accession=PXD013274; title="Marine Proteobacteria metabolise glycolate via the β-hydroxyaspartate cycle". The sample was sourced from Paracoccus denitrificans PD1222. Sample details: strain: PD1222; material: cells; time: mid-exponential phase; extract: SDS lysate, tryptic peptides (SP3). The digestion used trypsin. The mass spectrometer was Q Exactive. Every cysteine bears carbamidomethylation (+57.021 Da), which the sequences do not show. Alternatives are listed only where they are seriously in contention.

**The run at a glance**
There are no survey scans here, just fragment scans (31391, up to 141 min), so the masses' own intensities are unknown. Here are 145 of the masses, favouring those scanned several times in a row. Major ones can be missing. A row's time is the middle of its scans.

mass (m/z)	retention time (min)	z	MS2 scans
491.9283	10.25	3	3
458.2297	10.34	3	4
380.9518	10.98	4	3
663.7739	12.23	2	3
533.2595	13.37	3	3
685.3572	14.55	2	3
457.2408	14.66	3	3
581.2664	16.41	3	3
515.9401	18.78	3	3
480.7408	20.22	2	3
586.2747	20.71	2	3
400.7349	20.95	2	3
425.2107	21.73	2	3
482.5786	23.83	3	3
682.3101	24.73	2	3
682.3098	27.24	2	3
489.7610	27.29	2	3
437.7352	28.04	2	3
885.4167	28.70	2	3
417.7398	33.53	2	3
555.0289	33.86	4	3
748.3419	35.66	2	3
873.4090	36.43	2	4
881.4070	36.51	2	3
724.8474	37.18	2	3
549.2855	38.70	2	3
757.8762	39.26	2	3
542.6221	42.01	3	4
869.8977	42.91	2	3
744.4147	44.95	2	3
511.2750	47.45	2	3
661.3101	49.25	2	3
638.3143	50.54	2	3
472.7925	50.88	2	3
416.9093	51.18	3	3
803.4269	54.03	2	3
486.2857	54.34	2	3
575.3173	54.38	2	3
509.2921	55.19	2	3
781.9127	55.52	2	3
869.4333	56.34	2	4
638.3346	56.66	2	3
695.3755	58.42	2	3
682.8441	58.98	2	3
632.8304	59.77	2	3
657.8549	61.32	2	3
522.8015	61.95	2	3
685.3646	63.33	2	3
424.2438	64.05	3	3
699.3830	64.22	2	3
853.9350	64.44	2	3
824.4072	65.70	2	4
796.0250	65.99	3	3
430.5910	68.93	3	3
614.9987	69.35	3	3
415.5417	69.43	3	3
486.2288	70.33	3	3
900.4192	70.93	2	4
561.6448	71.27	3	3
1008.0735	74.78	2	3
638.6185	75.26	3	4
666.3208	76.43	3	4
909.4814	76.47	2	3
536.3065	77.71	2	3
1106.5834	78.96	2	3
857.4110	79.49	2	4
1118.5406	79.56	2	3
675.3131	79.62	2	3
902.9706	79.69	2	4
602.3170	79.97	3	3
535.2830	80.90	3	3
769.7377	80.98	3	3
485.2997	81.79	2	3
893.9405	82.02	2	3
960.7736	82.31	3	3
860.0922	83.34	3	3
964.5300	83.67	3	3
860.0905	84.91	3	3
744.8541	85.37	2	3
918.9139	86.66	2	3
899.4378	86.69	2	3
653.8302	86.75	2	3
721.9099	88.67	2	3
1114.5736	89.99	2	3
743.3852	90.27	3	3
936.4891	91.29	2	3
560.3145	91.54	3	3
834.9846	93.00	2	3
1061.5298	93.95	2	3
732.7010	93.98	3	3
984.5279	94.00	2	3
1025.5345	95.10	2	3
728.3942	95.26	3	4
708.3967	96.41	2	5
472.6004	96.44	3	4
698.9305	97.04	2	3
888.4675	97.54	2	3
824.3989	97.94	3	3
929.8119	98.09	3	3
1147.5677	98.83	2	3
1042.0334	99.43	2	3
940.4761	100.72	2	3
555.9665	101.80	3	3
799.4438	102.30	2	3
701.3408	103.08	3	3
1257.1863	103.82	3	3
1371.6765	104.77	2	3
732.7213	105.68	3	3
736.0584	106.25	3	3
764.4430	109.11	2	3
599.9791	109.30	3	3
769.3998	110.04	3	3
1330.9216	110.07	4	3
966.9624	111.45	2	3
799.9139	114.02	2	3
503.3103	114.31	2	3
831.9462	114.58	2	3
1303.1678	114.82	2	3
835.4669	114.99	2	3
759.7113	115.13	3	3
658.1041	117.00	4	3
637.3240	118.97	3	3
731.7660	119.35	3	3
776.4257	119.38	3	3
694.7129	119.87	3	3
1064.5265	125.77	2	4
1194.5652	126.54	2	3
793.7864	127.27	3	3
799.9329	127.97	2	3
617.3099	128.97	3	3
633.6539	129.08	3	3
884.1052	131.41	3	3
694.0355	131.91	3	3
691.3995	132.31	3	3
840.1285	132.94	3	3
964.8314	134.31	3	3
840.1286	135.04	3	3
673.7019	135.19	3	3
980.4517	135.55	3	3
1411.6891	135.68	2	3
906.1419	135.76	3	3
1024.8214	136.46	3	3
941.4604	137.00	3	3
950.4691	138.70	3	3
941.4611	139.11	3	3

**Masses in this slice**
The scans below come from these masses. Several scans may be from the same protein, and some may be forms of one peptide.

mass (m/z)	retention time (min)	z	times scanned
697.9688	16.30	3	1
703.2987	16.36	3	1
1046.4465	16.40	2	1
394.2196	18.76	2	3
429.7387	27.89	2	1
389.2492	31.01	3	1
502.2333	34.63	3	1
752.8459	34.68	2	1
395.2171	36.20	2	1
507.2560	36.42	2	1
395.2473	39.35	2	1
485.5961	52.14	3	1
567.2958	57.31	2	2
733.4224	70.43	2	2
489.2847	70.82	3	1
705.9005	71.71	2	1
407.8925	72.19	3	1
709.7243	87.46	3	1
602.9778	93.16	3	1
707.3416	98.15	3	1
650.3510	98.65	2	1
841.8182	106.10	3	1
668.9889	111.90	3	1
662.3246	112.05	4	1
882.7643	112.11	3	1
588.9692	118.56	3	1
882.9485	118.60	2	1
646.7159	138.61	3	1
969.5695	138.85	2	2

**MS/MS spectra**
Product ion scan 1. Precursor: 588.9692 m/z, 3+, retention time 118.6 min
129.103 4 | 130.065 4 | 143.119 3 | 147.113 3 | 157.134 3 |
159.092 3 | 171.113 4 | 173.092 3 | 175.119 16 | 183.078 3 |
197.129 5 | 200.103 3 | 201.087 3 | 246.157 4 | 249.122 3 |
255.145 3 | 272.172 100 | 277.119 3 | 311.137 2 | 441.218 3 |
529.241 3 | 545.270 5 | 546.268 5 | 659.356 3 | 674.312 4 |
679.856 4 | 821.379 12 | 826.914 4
Peak assignments:
y1 +R 175.12
y2 +P 272.17
y5 +ASD 545.27
y6 +E 674.31
y7 +F 821.38
b6 546.27
b7 +L 659.36
y2-NH3 255.15
b4-NH3 311.14
b6-NH3 529.24
int(TA) 173.09
int(EA-H2O) 183.08
int(GAA) 200.10
int(EA) 201.09
int(FE-CO) 249.12
int(FE) 277.12
Proposed peptides:
1) QGAAFALLTAFEASDPR: very likely

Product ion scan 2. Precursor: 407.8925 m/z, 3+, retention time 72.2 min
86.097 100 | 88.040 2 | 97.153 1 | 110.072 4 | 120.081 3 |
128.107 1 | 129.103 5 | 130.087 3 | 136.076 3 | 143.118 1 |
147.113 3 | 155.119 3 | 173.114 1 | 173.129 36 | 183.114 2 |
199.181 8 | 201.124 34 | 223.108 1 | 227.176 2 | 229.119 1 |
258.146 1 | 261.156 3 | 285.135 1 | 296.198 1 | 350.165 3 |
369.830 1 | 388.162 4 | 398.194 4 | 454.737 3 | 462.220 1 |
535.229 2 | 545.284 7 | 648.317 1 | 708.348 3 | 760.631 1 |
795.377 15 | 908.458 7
Peak assignments:
y1 +K 147.11
y3 +GG 261.16
y5 +HF 545.28
y6 +Y 708.35
y7 +S 795.38
y7++ 398.19
y8 +L 908.46
y8++ 454.74
b2 +LS 201.12
y1-H2O 129.10
y1-NH3 130.09
b2-H2O 183.11
b3-H2O 296.20
a2 173.13
int(LL-CO) 199.18
int(LL) 227.18
int(HF) 285.14
int(SYH) 388.16
int(SYHF) 535.23
immonium L/I 86.10
immonium H 110.07
immonium F 120.08
immonium Y 136.08
Proposed peptides:
1) LSLLSYHFGGK: near certain

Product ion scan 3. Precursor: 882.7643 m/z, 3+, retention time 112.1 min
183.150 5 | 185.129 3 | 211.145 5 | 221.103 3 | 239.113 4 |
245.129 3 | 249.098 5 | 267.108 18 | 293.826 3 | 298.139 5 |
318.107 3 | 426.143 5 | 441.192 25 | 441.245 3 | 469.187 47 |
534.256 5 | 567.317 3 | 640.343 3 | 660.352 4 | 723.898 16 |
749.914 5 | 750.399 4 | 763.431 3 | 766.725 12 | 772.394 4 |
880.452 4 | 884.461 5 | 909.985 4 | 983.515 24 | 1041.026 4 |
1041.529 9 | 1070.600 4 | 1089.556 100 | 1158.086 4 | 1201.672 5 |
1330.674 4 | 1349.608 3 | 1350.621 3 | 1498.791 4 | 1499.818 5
Peak assignments:
y6 660.35
y10++ 567.32
y13++ +LAE 723.90
y17++ 909.99
y18++ +F 983.52
y19++ +D 1041.03
y20++ +P 1089.56
y21++ +H 1158.09
y21+++ 772.39
b4 469.19
a4 441.19
int(LA) 185.13
int(EH-CO) 239.11
int(EH-H2O) 249.10
int(EH) 267.11
y19++ 13C 1041.53
Proposed peptides:
1) AMEHPDFGISDLAEAFVRPSVAMR: very likely

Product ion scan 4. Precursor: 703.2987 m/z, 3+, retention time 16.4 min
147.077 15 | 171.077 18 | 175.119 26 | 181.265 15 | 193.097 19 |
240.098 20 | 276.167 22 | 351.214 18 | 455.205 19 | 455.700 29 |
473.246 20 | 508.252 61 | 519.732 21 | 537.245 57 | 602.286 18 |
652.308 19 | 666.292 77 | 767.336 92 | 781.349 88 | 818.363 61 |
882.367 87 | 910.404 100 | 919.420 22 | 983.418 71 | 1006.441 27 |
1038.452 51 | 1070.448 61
Peak assignments:
y1 +R 175.12
y2 +T 276.17
y4 +NM[Oxidation] 537.25
y5 +E 666.29
y6 +T 767.34
y7 +D 882.37
y8 +T 983.42
y9 +S 1070.45
b5 508.25
b7 +SG 652.31
b8 +E 781.35
b9 +E 910.40
b9++ 455.70
b10 +Q 1038.45
b10++ 519.73
y4-CH4SO 473.25
y7-CH4SO 818.36
y8-CH4SO 919.42
y9-CH4SO 1006.44
Proposed peptides:
1) LGAHESGEEQSTDTENM[Oxidation]TR: near certain

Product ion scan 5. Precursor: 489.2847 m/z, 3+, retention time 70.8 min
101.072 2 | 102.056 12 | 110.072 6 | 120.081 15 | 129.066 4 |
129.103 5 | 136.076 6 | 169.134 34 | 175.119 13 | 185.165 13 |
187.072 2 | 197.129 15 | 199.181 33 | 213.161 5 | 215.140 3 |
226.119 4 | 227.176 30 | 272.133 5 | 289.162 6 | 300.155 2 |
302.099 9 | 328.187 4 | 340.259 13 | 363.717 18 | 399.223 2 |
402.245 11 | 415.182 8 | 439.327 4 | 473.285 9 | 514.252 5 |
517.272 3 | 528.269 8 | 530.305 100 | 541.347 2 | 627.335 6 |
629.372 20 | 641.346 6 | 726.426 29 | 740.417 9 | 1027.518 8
Peak assignments:
y1 +R 175.12
y2 +N 289.16
y3 +I 402.25
y4 +A 473.29
y5 +G 530.31
y6 +V 629.37
y7 +P 726.43
y7++ 363.72
y10 +DGE 1027.52
b2 +II 227.18
b3 +L 340.26
b4 +V 439.33
b7 +DGE 740.42
y2-NH3 272.13
a2 199.18
int(GA-CO) 101.07
int(GA) 129.07
int(PV-CO) 169.13
int(LV-CO) 185.17
int(GE) 187.07
int(PV) 197.13
int(LV) 213.16
int(DGE) 302.10
int(LVD) 328.19
immonium E 102.06
Proposed peptides:
1) IILVDGEPVGAINR: near certain

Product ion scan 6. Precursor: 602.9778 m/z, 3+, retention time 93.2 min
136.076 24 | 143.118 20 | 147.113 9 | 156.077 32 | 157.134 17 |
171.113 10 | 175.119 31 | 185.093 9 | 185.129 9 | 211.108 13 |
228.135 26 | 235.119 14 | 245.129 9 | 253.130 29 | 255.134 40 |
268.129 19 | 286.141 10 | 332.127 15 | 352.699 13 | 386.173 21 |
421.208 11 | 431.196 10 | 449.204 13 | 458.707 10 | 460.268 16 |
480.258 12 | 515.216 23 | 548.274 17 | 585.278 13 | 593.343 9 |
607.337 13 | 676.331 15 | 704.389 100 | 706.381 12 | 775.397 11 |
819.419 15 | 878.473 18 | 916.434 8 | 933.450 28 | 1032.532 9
Peak assignments:
y1 +R 175.12
y3 +WV 460.27
y4 +F 607.34
y5 +P 704.39
y5++ 352.70
y6 +D 819.42
y7 +N 933.45
y8 +V 1032.53
b2 +VQ 228.14
b6 676.33
b7 +V 775.40
y7-NH3 916.43
b2-NH3 211.11
int(PS) 185.09
int(PF) 245.13
int(PST-H2O) 268.13
int(PST) 286.14
int(PSTY) 449.20
int(PSTYV) 548.27
immonium Y 136.08
Proposed peptides:
1) VQPSTYVVNDPFWVR: near certain

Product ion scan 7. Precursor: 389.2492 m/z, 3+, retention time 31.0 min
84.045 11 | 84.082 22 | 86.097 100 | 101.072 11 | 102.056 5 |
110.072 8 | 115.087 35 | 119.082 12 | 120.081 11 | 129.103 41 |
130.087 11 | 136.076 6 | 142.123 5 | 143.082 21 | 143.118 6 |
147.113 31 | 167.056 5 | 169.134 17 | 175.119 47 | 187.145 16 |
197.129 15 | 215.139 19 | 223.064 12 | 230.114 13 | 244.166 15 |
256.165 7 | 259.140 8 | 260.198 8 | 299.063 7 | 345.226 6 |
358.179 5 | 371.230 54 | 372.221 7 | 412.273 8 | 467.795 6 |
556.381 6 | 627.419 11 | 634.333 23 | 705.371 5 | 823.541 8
Peak assignments:
y1 +K 147.11
y2 +P 244.17
y5 +ALK 556.38
y6 +A 627.42
y8 +PV 823.54
y8++ 412.27
b2 +IT 215.14
y1-H2O 129.10
y1-NH3 130.09
y9-NH3++ 467.80
b2-H2O 197.13
a2 187.15
int(AAL) 256.17
immonium Q-NH3 84.05
immonium K-NH3 84.08
immonium L/I 86.10
immonium Q 101.07
Proposed peptides:
1) ITQPVAALKPK: near certain

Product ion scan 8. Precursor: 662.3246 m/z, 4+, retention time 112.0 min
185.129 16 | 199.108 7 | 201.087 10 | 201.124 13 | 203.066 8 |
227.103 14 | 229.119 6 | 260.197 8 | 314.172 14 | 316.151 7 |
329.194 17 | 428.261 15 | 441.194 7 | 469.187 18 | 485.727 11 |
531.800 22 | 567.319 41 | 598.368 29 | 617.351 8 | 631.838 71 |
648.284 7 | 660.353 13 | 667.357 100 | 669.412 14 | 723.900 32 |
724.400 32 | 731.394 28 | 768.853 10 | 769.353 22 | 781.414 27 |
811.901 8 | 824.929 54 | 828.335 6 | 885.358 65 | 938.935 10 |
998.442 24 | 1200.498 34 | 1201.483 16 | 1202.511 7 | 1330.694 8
The same neutral mass as scan 3, at another charge and at about the same time. Recurring here: scan 3's b4, y6, y10++ and y13++.
Peak assignments:
y6 660.35
y9++ +FVR 531.80
y10++ +A 567.32
y11++ +E 631.84
y12++ +A 667.36
y13++ +L 723.90
y14++ +D 781.41
y15++ +S 824.93
b4 469.19
b7 +PDF 828.34
b8 +G 885.36
b9 +I 998.44
b11 +SD 1200.50
a4 441.19
int(LA) 185.13
int(AE) 201.09
int(IS) 201.12
int(SD) 203.07
int(DL) 229.12
int(LAE) 314.17
int(ISD) 316.15
y13++ 13C 724.40
Proposed peptides:
1) AMEHPDFGISDLAEAFVRPSVAMR: very likely

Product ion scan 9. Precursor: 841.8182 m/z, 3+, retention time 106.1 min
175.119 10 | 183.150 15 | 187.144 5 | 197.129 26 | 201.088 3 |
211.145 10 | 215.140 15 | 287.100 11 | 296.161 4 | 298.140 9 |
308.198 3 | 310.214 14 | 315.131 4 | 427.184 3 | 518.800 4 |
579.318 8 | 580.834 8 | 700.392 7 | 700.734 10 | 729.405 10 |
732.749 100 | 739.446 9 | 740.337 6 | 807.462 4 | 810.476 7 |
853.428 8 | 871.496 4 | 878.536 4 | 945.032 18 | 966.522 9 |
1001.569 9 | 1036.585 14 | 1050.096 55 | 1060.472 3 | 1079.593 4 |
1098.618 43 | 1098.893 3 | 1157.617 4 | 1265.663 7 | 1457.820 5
Peak assignments:
y1 +R 175.12
y7 739.45
y8 +A 810.48
y10 +PE 1036.59
y10++ 518.80
y14 1457.82
y14++ 729.41
y15++ +R 807.46
y16++ +Q 871.50
y17++ +F 945.03
y18++ +I 1001.57
y19++ +P 1050.10
y20++ +P 1098.62
y20+++ 732.75
b2 +IT 215.14
b2-H2O 197.13
b3-H2O 310.21
a2 187.14
int(LP-CO) 183.15
int(EA) 201.09
int(LP) 211.15
int(PEA) 298.14
int(LPP) 308.20
int(PEAPIA) 579.32
Proposed peptides:
1) ITLPPIFQRPPVQPEAPIASPVR: near certain
Probably mixed in: DNGMDALIIYDDLSK (2+, m/z 841.90): b3 287.10, y7 853.43, y8 966.52, y11 1265.66

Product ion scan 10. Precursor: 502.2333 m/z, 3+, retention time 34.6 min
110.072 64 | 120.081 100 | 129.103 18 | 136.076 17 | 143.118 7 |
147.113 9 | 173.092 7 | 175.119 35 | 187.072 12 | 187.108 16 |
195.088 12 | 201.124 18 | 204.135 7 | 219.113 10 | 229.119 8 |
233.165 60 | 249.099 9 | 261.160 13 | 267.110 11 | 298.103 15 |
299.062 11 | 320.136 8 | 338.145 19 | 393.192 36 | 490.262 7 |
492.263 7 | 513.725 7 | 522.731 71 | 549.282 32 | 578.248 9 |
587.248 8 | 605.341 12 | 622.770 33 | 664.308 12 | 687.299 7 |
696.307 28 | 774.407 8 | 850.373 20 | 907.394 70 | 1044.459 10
Peak assignments:
y1 +R 175.12
y3 +SM 393.19
y4 +V 492.26
y5 +G 549.28
y6 +D 664.31
y8 +GE 850.37
y9 +G 907.39
y10 +H 1044.46
y10++ 522.73
y11++ +E 587.25
y12++ +A 622.77
y13++ +F 696.31
b2 +LF 261.16
y10-H2O++ 513.73
y11-H2O++ 578.25
y13-H2O++ 687.30
a2 233.17
int(GE) 187.07
int(VS) 187.11
int(HG) 195.09
int(FA) 219.11
int(EH-H2O) 249.10
int(EH) 267.11
int(AEH-H2O) 320.14
int(AEH) 338.15
immonium H 110.07
immonium F 120.08
Proposed peptides:
1) LFAEHGGEDGVSMR: near certain

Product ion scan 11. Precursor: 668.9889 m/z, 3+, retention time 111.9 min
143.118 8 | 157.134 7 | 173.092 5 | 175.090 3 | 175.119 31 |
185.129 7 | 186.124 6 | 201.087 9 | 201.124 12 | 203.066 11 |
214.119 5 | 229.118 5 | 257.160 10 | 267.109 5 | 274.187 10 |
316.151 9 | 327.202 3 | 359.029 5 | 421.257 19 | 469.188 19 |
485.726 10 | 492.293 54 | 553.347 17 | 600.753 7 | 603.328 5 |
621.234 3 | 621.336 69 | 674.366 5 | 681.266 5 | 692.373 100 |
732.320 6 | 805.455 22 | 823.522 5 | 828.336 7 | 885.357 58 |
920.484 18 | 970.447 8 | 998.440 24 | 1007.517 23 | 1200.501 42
Relative to scan 8, the neutral mass is about 641.32 Da lighter. Shared peaks include that scan's b4, b7, b8, b9 and b11.
Peak assignments:
y1 +R 175.12
y2 +V 274.19
y3 +F 421.26
y4 +A 492.29
y5 +E 621.34
y6 +A 692.37
y7 +L 805.46
y8 +D 920.48
y9 +S 1007.52
b4 469.19
b6 +PD 681.27
b7 +F 828.34
b8 +G 885.36
b9 +I 998.44
b11 +SD 1200.50
b11++ 600.75
y2-NH3 257.16
y5-H2O 603.33
y6-H2O 674.37
a2 175.09
a9 970.45
int(LA-CO) 157.13
int(AE-CO) 173.09
int(LA) 185.13
int(AE) 201.09
int(IS) 201.12
int(SD) 203.07
int(DL) 229.12
int(EH) 267.11
int(ISD) 316.15
Proposed peptides:
1) AMEHPDFGISDLAEAFVR: near certain

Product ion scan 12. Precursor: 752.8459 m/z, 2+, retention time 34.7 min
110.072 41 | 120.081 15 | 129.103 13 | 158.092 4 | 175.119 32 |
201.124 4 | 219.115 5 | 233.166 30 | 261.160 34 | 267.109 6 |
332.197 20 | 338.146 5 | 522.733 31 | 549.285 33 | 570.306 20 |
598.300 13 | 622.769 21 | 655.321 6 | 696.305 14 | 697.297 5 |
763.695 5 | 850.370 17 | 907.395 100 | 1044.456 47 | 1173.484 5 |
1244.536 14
The same neutral mass as scan 10, in a different charge state and at about the same time. The peaks in common include that scan's y1, y5, y8, y9, y10, y10++, y12++ and y13++.
Peak assignments:
y1 +R 175.12
y5 549.29
y8 +GED 850.37
y9 +G 907.40
y10 +H 1044.46
y10++ 522.73
y12 +AE 1244.54
y12++ 622.77
y13++ +F 696.31
b2 +LF 261.16
b3 +A 332.20
b5 +EH 598.30
b6 +G 655.32
y1-NH3 158.09
a2 233.17
a5 570.31
int(FA) 219.12
int(EH) 267.11
int(AEH) 338.15
immonium H 110.07
immonium F 120.08
Proposed peptides:
1) LFAEHGGEDGVSMR: near certain

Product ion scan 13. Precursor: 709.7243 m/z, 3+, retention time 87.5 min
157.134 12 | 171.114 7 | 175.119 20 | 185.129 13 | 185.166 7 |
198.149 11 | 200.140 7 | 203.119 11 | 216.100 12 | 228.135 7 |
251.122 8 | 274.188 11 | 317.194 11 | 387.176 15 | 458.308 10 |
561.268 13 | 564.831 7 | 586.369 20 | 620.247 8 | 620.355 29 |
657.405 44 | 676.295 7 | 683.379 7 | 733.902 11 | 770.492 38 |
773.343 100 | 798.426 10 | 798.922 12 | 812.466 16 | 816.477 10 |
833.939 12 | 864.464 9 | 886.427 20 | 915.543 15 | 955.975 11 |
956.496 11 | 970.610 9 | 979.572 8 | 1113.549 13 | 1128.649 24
Peak assignments:
y1 +R 175.12
y3 +AA 317.19
y5 +ED 561.27
y6 +D 676.30
y7 +P 773.34
y7++ 387.18
y8 +I 886.43
y11 +GGI 1113.55
b7 620.36
b9 +PV 816.48
b10 +V 915.54
b13 +VGG 1128.65
b13++ 564.83
int(LA-CO) 157.13
int(GL) 171.11
int(LA) 185.13
int(GGI) 228.14
Proposed peptides:
1) AAGLAHVPVVVGGIIPDEDAAR: near certain

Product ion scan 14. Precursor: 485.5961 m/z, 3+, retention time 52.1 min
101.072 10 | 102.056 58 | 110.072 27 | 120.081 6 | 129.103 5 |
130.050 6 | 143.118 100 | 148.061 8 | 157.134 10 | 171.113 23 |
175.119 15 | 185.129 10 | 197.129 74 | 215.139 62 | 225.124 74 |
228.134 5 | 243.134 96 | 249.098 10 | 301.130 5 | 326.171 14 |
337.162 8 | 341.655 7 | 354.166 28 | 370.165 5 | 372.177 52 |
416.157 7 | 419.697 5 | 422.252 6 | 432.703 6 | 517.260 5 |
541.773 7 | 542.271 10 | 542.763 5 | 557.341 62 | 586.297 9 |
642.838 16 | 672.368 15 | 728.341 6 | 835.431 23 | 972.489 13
Peak assignments:
y1 +R 175.12
y5 557.34
y6 +D 672.37
y7 +Y 835.43
y8 +H 972.49
y10++ +AQ 586.30
y11++ +L 642.84
b2 +GI 171.11
y9-H2O++ 541.77
a2 143.12
int(AQH) 337.16
int(HYD) 416.16
immonium Q 101.07
immonium H 110.07
Proposed peptides:
1) GILAQHYDPTALR: near certain

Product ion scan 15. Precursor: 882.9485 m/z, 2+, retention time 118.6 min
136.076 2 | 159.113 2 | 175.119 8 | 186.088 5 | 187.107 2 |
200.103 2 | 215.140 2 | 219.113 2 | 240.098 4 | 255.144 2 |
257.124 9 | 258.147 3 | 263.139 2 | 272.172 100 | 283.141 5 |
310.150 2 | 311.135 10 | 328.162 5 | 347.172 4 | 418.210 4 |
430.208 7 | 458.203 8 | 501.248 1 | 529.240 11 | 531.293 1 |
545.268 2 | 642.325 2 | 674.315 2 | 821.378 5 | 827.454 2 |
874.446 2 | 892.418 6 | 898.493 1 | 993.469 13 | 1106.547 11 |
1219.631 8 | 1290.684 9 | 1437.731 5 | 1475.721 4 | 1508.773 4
The same neutral mass as scan 1, at another charge and at about the same time. Recurring here: scan 1's y1, y2, y5, y6 and y7.
Peak assignments:
y1 +R 175.12
y2 +P 272.17
y5 +ASD 545.27
y6 +E 674.32
y7 +F 821.38
y8 +A 892.42
y9 +T 993.47
y10 +L 1106.55
y11 +L 1219.63
y13 +FA 1437.73
y14 +A 1508.77
b2 +QG 186.09
b3 +A 257.12
b4 +A 328.16
y2-NH3 255.14
b3-NH3 240.10
b4-H2O 310.15
b4-NH3 311.14
b5-NH3 458.20
b6-NH3 529.24
b7-NH3 642.33
b15-H2O 1475.72
parent-NH3++ 874.45
int(GAA) 200.10
int(LT) 215.14
int(AF) 219.11
int(GAAF) 347.17
Proposed peptides:
1) QGAAFALLTAFEASDPR: near certain

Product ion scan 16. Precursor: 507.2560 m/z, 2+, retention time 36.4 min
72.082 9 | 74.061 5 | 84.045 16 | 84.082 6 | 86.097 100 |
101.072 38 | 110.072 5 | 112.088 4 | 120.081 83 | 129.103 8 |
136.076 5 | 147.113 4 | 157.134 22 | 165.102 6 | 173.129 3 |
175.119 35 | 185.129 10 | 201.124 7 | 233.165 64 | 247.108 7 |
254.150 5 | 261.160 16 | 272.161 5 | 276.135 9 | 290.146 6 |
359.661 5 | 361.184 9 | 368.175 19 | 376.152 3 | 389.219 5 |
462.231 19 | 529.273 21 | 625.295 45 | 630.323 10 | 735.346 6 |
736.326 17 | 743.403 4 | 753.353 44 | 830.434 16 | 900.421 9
Peak assignments:
y1 +R 175.12
y2 +D 290.15
y3 +A 361.18
y4 +T 462.23
y5 +Y 625.30
y6 +Q 753.35
y7 +F 900.42
b2 +LF 261.16
b3 +Q 389.22
y6-H2O 735.35
y6-NH3 736.33
y6-H2O++ 368.18
a2 233.17
int(FQ) 276.14
immonium T 74.06
immonium Q-NH3 84.05
immonium L/I 86.10
immonium Q 101.07
immonium R-NH3 112.09
immonium F 120.08
immonium Y 136.08
Proposed peptides:
1) LFQYTADR: near certain

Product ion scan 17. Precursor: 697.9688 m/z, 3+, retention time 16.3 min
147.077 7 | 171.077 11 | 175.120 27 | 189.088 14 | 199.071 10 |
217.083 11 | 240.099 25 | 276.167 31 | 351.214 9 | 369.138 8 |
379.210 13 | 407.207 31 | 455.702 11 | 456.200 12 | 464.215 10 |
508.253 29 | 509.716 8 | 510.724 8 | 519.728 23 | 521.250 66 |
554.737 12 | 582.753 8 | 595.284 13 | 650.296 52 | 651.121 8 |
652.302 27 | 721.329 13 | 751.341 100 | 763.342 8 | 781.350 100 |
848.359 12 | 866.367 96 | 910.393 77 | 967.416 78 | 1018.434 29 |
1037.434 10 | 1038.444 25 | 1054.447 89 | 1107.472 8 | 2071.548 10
Against scan 4, the neutral mass is about 15.99 Da lighter. The peaks in common include that scan's b7, b8, b9, b9++, b10, b10++, y1 and y2. Shifted by that mass: that scan's y4 to 521.25, y5 to 650.30, y6 to 751.34, y7 to 866.37, y8 to 967.42.
Peak assignments:
y1 +R 175.12
y2 +T 276.17
y3 +M 407.21
y4 +N 521.25
y5 +E 650.30
y6 +T 751.34
y7 +D 866.37
y8 +T 967.42
y9 +S 1054.45
b4 379.21
b5 +E 508.25
b6 +S 595.28
b7 +G 652.30
b8 +E 781.35
b9 +E 910.39
b9++ 455.70
b10 +Q 1038.44
b10++ 519.73
y7-H2O 848.36
y9-NH3 1037.43
y10-H2O++ 582.75
b8-H2O 763.34
b10-H2O++ 510.72
b11-H2O 1107.47
b11-NH3++ 554.74
a4 351.21
int(ST-H2O) 171.08
int(ST) 189.09
int(ES-H2O) 199.07
int(ES) 217.08
b9++ 13C 456.20
Proposed peptides:
1) LGAHESGEEQSTDTENMTR: near certain

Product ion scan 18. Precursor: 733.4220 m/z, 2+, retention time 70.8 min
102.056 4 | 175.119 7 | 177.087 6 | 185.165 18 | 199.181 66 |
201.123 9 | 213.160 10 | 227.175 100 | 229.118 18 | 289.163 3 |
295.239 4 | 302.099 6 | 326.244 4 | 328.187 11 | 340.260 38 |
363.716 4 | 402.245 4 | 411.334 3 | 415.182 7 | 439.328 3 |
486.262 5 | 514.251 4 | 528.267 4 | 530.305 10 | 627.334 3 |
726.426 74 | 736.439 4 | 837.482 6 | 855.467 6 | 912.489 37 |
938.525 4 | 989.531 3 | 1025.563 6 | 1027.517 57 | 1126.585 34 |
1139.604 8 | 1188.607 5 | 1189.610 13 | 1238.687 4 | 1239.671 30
The same neutral mass as scan 5, at another charge and at about the same time. The peaks in common include that scan's b4, y1, y2, y3, y5, y7, y7++ and y10.
Peak assignments:
y1 +R 175.12
y2 +N 289.16
y3 +I 402.25
y5 +GA 530.31
y7 +PV 726.43
y7++ 363.72
y8 +E 855.47
y9 +G 912.49
y10 +D 1027.52
y11 +V 1126.59
y12 +L 1239.67
b2 +II 227.18
b3 +L 340.26
b4 +V 439.33
a2 199.18
a4 411.33
int(LV-CO) 185.17
int(LV) 213.16
int(DGE) 302.10
int(ILV) 326.24
immonium E 102.06
Proposed peptides:
1) IILVDGEPVGAINR: near certain
Probably mixed in: VEVNSTTYTALLR (2+, m/z 733.90): b2 229.12, b3 328.19, y6 736.44, y7 837.48, y8 938.53, y9 1025.56, y10 1139.60

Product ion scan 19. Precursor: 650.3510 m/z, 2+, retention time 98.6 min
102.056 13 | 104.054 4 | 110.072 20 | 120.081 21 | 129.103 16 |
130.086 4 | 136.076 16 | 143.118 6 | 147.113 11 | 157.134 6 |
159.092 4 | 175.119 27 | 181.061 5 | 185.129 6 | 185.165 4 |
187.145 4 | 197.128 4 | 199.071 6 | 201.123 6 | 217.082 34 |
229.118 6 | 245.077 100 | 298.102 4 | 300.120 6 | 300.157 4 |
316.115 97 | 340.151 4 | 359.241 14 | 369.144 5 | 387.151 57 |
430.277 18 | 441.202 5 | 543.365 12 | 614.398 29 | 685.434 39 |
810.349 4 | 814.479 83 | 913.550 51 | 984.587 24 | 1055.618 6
Peak assignments:
y1 +R 175.12
y3 +AL 359.24
y4 +A 430.28
y5 +L 543.37
y6 +A 614.40
y7 +A 685.43
y8 +E 814.48
y9 +V 913.55
y10 +A 984.59
y11 +A 1055.62
b2 +DE 245.08
b3 +A 316.12
b4 +A 387.15
b3-H2O 298.10
b4-H2O 369.14
a2 217.08
int(AL-CO) 157.13
int(AL) 185.13
int(VE-CO) 201.12
int(VE) 229.12
int(AVE) 300.16
immonium E 102.06
Proposed peptides:
1) DEAAVEAALAALR: near certain

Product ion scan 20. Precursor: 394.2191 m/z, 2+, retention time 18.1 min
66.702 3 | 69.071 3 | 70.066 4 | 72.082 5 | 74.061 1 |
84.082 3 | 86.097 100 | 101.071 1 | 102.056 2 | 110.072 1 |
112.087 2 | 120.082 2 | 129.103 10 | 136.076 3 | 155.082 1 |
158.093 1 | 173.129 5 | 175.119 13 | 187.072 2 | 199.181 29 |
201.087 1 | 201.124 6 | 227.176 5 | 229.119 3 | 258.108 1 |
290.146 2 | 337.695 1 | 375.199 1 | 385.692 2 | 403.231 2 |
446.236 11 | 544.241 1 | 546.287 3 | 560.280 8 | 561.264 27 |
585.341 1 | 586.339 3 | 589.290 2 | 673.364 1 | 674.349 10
Peak assignments:
y1 +R 175.12
y3 +AE 375.20
y4 +A 446.24
y5 +D 561.26
y6 +L 674.35
b2 +IL 227.18
y1-NH3 158.09
y5-NH3 544.24
a2 199.18
int(DA) 187.07
int(AE) 201.09
int(LD-CO) 201.12
int(LD) 229.12
int(DAA) 258.11
immonium L/I 86.10
immonium E 102.06
immonium R-NH3 112.09
Proposed peptides:
1) ILDAAER: near certain

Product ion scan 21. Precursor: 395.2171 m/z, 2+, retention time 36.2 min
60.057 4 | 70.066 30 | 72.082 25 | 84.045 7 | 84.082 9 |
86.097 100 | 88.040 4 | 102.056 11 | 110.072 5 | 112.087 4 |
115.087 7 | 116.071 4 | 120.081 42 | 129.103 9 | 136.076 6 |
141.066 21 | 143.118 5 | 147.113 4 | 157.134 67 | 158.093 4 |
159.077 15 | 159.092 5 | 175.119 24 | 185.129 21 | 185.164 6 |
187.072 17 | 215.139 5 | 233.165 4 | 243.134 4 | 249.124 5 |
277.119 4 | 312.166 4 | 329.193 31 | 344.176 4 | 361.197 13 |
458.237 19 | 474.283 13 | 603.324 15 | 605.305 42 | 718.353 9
Peak assignments:
y1 +R 175.12
y3 +GP 329.19
y4 +E 458.24
y5 +F 605.31
b2 +AL 185.13
y1-NH3 158.09
y3-NH3 312.17
a2 157.13
int(EG-CO) 159.08
int(EG) 187.07
int(FE-CO) 249.12
int(FE) 277.12
immonium P 70.07
immonium E-H2O 84.05
immonium L/I 86.10
immonium E 102.06
immonium R-NH3 112.09
immonium F 120.08
Proposed peptides:
1) ALFEGPR: very likely

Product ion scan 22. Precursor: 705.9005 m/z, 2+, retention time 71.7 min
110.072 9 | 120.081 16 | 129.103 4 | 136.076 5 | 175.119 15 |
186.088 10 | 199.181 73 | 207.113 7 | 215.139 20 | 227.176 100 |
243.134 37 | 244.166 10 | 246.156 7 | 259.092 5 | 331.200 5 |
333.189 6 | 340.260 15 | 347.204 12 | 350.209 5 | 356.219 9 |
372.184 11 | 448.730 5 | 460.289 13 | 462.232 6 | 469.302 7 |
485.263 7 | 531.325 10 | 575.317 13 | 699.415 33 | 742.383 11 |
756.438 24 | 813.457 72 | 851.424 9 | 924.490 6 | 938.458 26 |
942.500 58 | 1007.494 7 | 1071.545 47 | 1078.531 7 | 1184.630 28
Peak assignments:
y1 +R 175.12
y2 +A 246.16
y3 +T 347.20
y4 +L 460.29
y5 +A 531.33
y7 +PA 699.42
y7++ 350.21
y8 +G 756.44
y9 +G 813.46
y10 +E 942.50
y11 +E 1071.55
y12 +L 1184.63
b2 +LL 227.18
b3 +L 340.26
b4 +E 469.30
y10-H2O 924.49
a2 199.18
int(LT) 215.14
int(LE) 243.13
int(EE) 259.09
int(LLE) 356.22
int(LLEE) 485.26
Proposed peptides:
1) LLLEEGGPAALTAR: near certain
Probably mixed in: ANISHLADGQAVSFEIETGR (3+, m/z 705.69): b2 186.09, y3 333.19, y4 462.23, y5 575.32, y7 851.42, y8 938.46, b10 1007.49, b11 1078.53

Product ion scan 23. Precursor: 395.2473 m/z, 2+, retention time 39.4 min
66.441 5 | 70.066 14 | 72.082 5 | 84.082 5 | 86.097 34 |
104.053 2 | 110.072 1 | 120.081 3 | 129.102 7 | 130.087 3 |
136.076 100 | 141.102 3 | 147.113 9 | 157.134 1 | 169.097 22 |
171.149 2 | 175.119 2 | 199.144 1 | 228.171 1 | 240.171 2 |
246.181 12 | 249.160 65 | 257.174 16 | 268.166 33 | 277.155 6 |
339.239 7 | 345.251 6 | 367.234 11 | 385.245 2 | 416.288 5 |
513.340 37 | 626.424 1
Peak assignments:
y1 +K 147.11
y2 +V 246.18
y3 +V 345.25
y4 +A 416.29
y5 +P 513.34
y5++ 257.17
y6 +L 626.42
b2 +YL 277.16
y1-H2O 129.10
y1-NH3 130.09
y2-H2O 228.17
a2 249.16
int(PA-CO) 141.10
int(PA) 169.10
int(VV-CO) 171.15
int(VV) 199.14
int(PAV) 268.17
int(PAVV) 367.23
immonium P 70.07
immonium V 72.08
immonium K-NH3 84.08
immonium L/I 86.10
immonium Y 136.08
Proposed peptides:
1) YLPAVVK: near certain

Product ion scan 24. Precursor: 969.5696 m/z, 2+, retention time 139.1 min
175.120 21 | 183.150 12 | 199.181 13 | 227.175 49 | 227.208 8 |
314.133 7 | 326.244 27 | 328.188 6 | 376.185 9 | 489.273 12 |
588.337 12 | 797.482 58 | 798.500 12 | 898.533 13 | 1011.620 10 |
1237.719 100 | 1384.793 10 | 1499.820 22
Peak assignments:
y1 +R 175.12
y7 797.48
y8 +T 898.53
y9 +L 1011.62
y11 +PE 1237.72
y12 +F 1384.79
y13 +D 1499.82
b2 +LL 227.18
b3 +V 326.24
a2 199.18
int(VLD) 328.19
int(LDF) 376.19
Proposed peptides:
1) LLVLDFPELTPPTLITR: near certain

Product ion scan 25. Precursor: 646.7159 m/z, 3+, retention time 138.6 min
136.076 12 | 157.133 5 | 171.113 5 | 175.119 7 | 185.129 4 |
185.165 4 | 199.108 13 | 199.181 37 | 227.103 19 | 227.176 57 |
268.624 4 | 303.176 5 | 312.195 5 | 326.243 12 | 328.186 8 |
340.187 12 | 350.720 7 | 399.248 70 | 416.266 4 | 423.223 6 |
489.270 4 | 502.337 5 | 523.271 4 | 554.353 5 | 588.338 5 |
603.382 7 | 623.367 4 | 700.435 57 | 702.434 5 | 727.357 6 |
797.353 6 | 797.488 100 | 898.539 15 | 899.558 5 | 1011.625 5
The same neutral mass as scan 24, at another charge and at about the same time. Shared peaks include scan 24's b2, b3, y1, y7, y8 and y9.
Peak assignments:
y1 +R 175.12
y4 +LIT 502.34
y5 +T 603.38
y6 +P 700.44
y6++ 350.72
y7 +P 797.49
y7++ 399.25
y8 +T 898.54
y9 +L 1011.63
b2 +LL 227.18
b3 +V 326.24
b5 +LD 554.35
a2 199.18
int(TP-CO) 171.11
int(TP) 199.11
int(PE) 227.10
int(LTP) 312.20
int(VLD) 328.19
int(PEL) 340.19
Proposed peptides:
1) LLVLDFPELTPPTLITR: near certain

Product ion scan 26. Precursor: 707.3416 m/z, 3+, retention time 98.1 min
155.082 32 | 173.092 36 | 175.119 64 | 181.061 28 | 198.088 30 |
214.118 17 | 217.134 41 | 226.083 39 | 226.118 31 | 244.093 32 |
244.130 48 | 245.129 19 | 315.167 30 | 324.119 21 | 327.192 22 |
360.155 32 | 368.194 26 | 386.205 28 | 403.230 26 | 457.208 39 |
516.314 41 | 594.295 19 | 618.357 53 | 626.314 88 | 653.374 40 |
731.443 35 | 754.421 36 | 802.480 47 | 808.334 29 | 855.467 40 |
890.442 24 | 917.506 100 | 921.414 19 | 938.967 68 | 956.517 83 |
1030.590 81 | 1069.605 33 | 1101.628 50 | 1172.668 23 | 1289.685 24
Peak assignments:
y1 +R 175.12
y3 +LD 403.23
y4 +L 516.31
y5 +H 653.37
y5++ 327.19
y6 +T 754.42
y7 +T 855.47
y8 +T 956.52
y9 +I 1069.61
y11 +GY 1289.69
y15++ 890.44
y16++ +P 938.97
y16+++ 626.31
b2 +QD 244.09
y3-NH3 386.21
b2-H2O 226.08
b3-NH3 324.12
int(PFD) 360.16
int(DPPF) 457.21
Proposed peptides:
1) QDPPFDMGYITTTHLLDR: near certain

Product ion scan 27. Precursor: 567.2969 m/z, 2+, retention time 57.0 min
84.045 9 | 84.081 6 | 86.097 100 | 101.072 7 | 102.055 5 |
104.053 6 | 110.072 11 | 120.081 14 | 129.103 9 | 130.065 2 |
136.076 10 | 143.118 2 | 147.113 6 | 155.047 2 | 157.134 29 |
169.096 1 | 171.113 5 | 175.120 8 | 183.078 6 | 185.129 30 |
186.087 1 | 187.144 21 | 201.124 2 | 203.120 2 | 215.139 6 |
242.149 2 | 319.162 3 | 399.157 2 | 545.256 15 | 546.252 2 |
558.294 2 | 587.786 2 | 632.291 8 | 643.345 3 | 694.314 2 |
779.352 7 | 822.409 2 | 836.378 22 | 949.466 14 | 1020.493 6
Peak assignments:
y1 +K 147.11
y3 +GD 319.16
y5 +PE 545.26
y6 +S 632.29
y7 +F 779.35
y8 +G 836.38
y9 +L 949.47
y10 +A 1020.49
b2 +IA 185.13
y1-H2O 129.10
a2 157.13
parent-H2O++ 558.29
int(LG-CO) 143.12
int(LG) 171.11
int(ALG) 242.15
immonium E-H2O 84.05
immonium K-NH3 84.08
immonium L/I 86.10
immonium E 102.06
immonium F 120.08
Proposed peptides:
1) IALGFSPEGDK: near certain

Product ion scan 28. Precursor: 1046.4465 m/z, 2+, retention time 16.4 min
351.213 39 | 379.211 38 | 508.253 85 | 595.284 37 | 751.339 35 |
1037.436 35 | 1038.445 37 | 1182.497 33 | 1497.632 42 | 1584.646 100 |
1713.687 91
The same neutral mass as scan 17, in a different charge state and at about the same time. Recurring here: that scan's b4, b5, b6, b10 and y6.
Peak assignments:
y6 751.34
y10 1182.50
y13 +GEE 1497.63
y14 +S 1584.65
y15 +E 1713.69
b4 379.21
b5 +E 508.25
b6 +S 595.28
b10 1038.45
a4 351.21
parent-H2O++ 1037.44
Proposed peptides:
1) LGAHESGEEQSTDTENMTR: very likely

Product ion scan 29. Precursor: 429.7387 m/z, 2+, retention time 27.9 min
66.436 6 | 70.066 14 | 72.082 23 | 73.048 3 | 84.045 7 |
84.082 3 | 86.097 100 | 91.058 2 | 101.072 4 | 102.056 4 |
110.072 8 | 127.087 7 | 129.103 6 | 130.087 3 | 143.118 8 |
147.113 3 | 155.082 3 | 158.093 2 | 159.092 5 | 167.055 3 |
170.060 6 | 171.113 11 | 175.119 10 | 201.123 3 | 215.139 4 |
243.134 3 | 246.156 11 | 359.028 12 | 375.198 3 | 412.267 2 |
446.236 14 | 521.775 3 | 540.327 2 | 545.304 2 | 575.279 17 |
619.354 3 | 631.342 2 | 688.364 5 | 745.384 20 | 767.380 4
Peak assignments:
y1 +R 175.12
y2 +A 246.16
y3 +E 375.20
y4 +A 446.24
y5 +E 575.28
y6 +L 688.36
y7 +G 745.38
b2 +LG 171.11
y1-NH3 158.09
a2 143.12
int(LE-CO) 215.14
int(LE) 243.13
immonium E-H2O 84.05
immonium L/I 86.10
immonium E 102.06
Proposed peptides:
1) LGLEAEAR: near certain

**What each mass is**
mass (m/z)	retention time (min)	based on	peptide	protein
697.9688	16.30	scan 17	LGAHESGEEQSTDTENMTR	Transcriptional regulator, TetR family (A1BB12)
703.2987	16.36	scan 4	LGAHESGEEQSTDTENM[Oxidation]TR	Transcriptional regulator, TetR family (A1BB12)
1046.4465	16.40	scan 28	LGAHESGEEQSTDTENMTR	Transcriptional regulator, TetR family (A1BB12)
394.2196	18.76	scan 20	ILDAAER	Transcriptional regulator, TetR family (A1BB12)
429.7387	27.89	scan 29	LGLEAEAR	gshB
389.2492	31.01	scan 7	ITQPVAALKPK	Transcriptional regulator, TetR family (A1AZT6)
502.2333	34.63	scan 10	LFAEHGGEDGVSMR	Transcriptional regulator, TetR family (A1BB12)
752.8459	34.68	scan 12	LFAEHGGEDGVSMR	Transcriptional regulator, TetR family (A1BB12)
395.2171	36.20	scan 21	ALFEGPR	Transcriptional regulator, TetR family (A1AZT6)
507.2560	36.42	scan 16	LFQYTADR	gshB
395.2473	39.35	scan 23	YLPAVVK	gshB
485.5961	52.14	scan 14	GILAQHYDPTALR	Transcriptional regulator, TetR family (A1BB12)
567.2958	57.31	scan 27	IALGFSPEGDK	ErfK/YbiS/YcfS/YnhG family protein (A1AZR7)
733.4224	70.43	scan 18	IILVDGEPVGAINR	gshB
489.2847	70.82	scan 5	IILVDGEPVGAINR	gshB
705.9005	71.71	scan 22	LLLEEGGPAALTAR	Transcriptional regulator, TetR family (A1AZT6)
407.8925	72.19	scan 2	LSLLSYHFGGK	Transcriptional regulator, TetR family (A1BB12)
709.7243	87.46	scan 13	AAGLAHVPVVVGGIIPDEDAAR	Methylmalonyl-CoA mutase (A1B8U7)
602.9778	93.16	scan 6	VQPSTYVVNDPFWVR	gshB
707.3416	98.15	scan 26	QDPPFDMGYITTTHLLDR	gshB
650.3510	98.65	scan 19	DEAAVEAALAALR	Methylmalonyl-CoA mutase (A1B8U7)
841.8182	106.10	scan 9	ITLPPIFQRPPVQPEAPIASPVR	ErfK/YbiS/YcfS/YnhG family protein (A1AZR7)
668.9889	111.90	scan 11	AMEHPDFGISDLAEAFVR	Transcriptional regulator, TetR family (A1BB12)
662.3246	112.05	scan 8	AMEHPDFGISDLAEAFVRPSVAMR	Transcriptional regulator, TetR family (A1BB12)
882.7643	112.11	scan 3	AMEHPDFGISDLAEAFVRPSVAMR	Transcriptional regulator, TetR family (A1BB12)
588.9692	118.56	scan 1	QGAAFALLTAFEASDPR	Transcriptional regulator, TetR family (A1BB12)
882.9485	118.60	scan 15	QGAAFALLTAFEASDPR	Transcriptional regulator, TetR family (A1BB12)
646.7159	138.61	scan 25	LLVLDFPELTPPTLITR	gshB
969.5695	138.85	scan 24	LLVLDFPELTPPTLITR	gshB

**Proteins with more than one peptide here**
- Scans 1, 2, 3, 4, 8, 10, 11, 12, 14, 15, 17, 20 and 28: 8 peptides of Transcriptional regulator, TetR family (Pden_4645, A1BB12). These scans cover residues 15-35, 45-55, 81-104, 110-126, 131-143 and 184-202 of its 224 residues.
- Scans 5, 6, 16, 18, 23, 24, 25, 26 and 29: 7 peptides of Glutathione synthetase (gshB, A1B932). These scans cover residues 25-32, 36-43, 88-120, 126-142, 200-206 and 211-224 of its 316 residues.
- Scans 7, 21 and 22: 3 peptides of Transcriptional regulator, TetR family (Pden_0668, A1AZT6). These scans cover residues 22-35, 106-112 and 132-142 of its 196 residues.
- Scans 9 and 27: 2 peptides of ErfK/YbiS/YcfS/YnhG family protein (Pden_0649, A1AZR7). These scans cover residues 52-74 and 99-109 of its 209 residues.
- Scans 13 and 19: 2 peptides of Methylmalonyl-CoA mutase (Pden_3875, A1B8U7). These scans cover residues 472-484 and 632-653 of its 688 residues.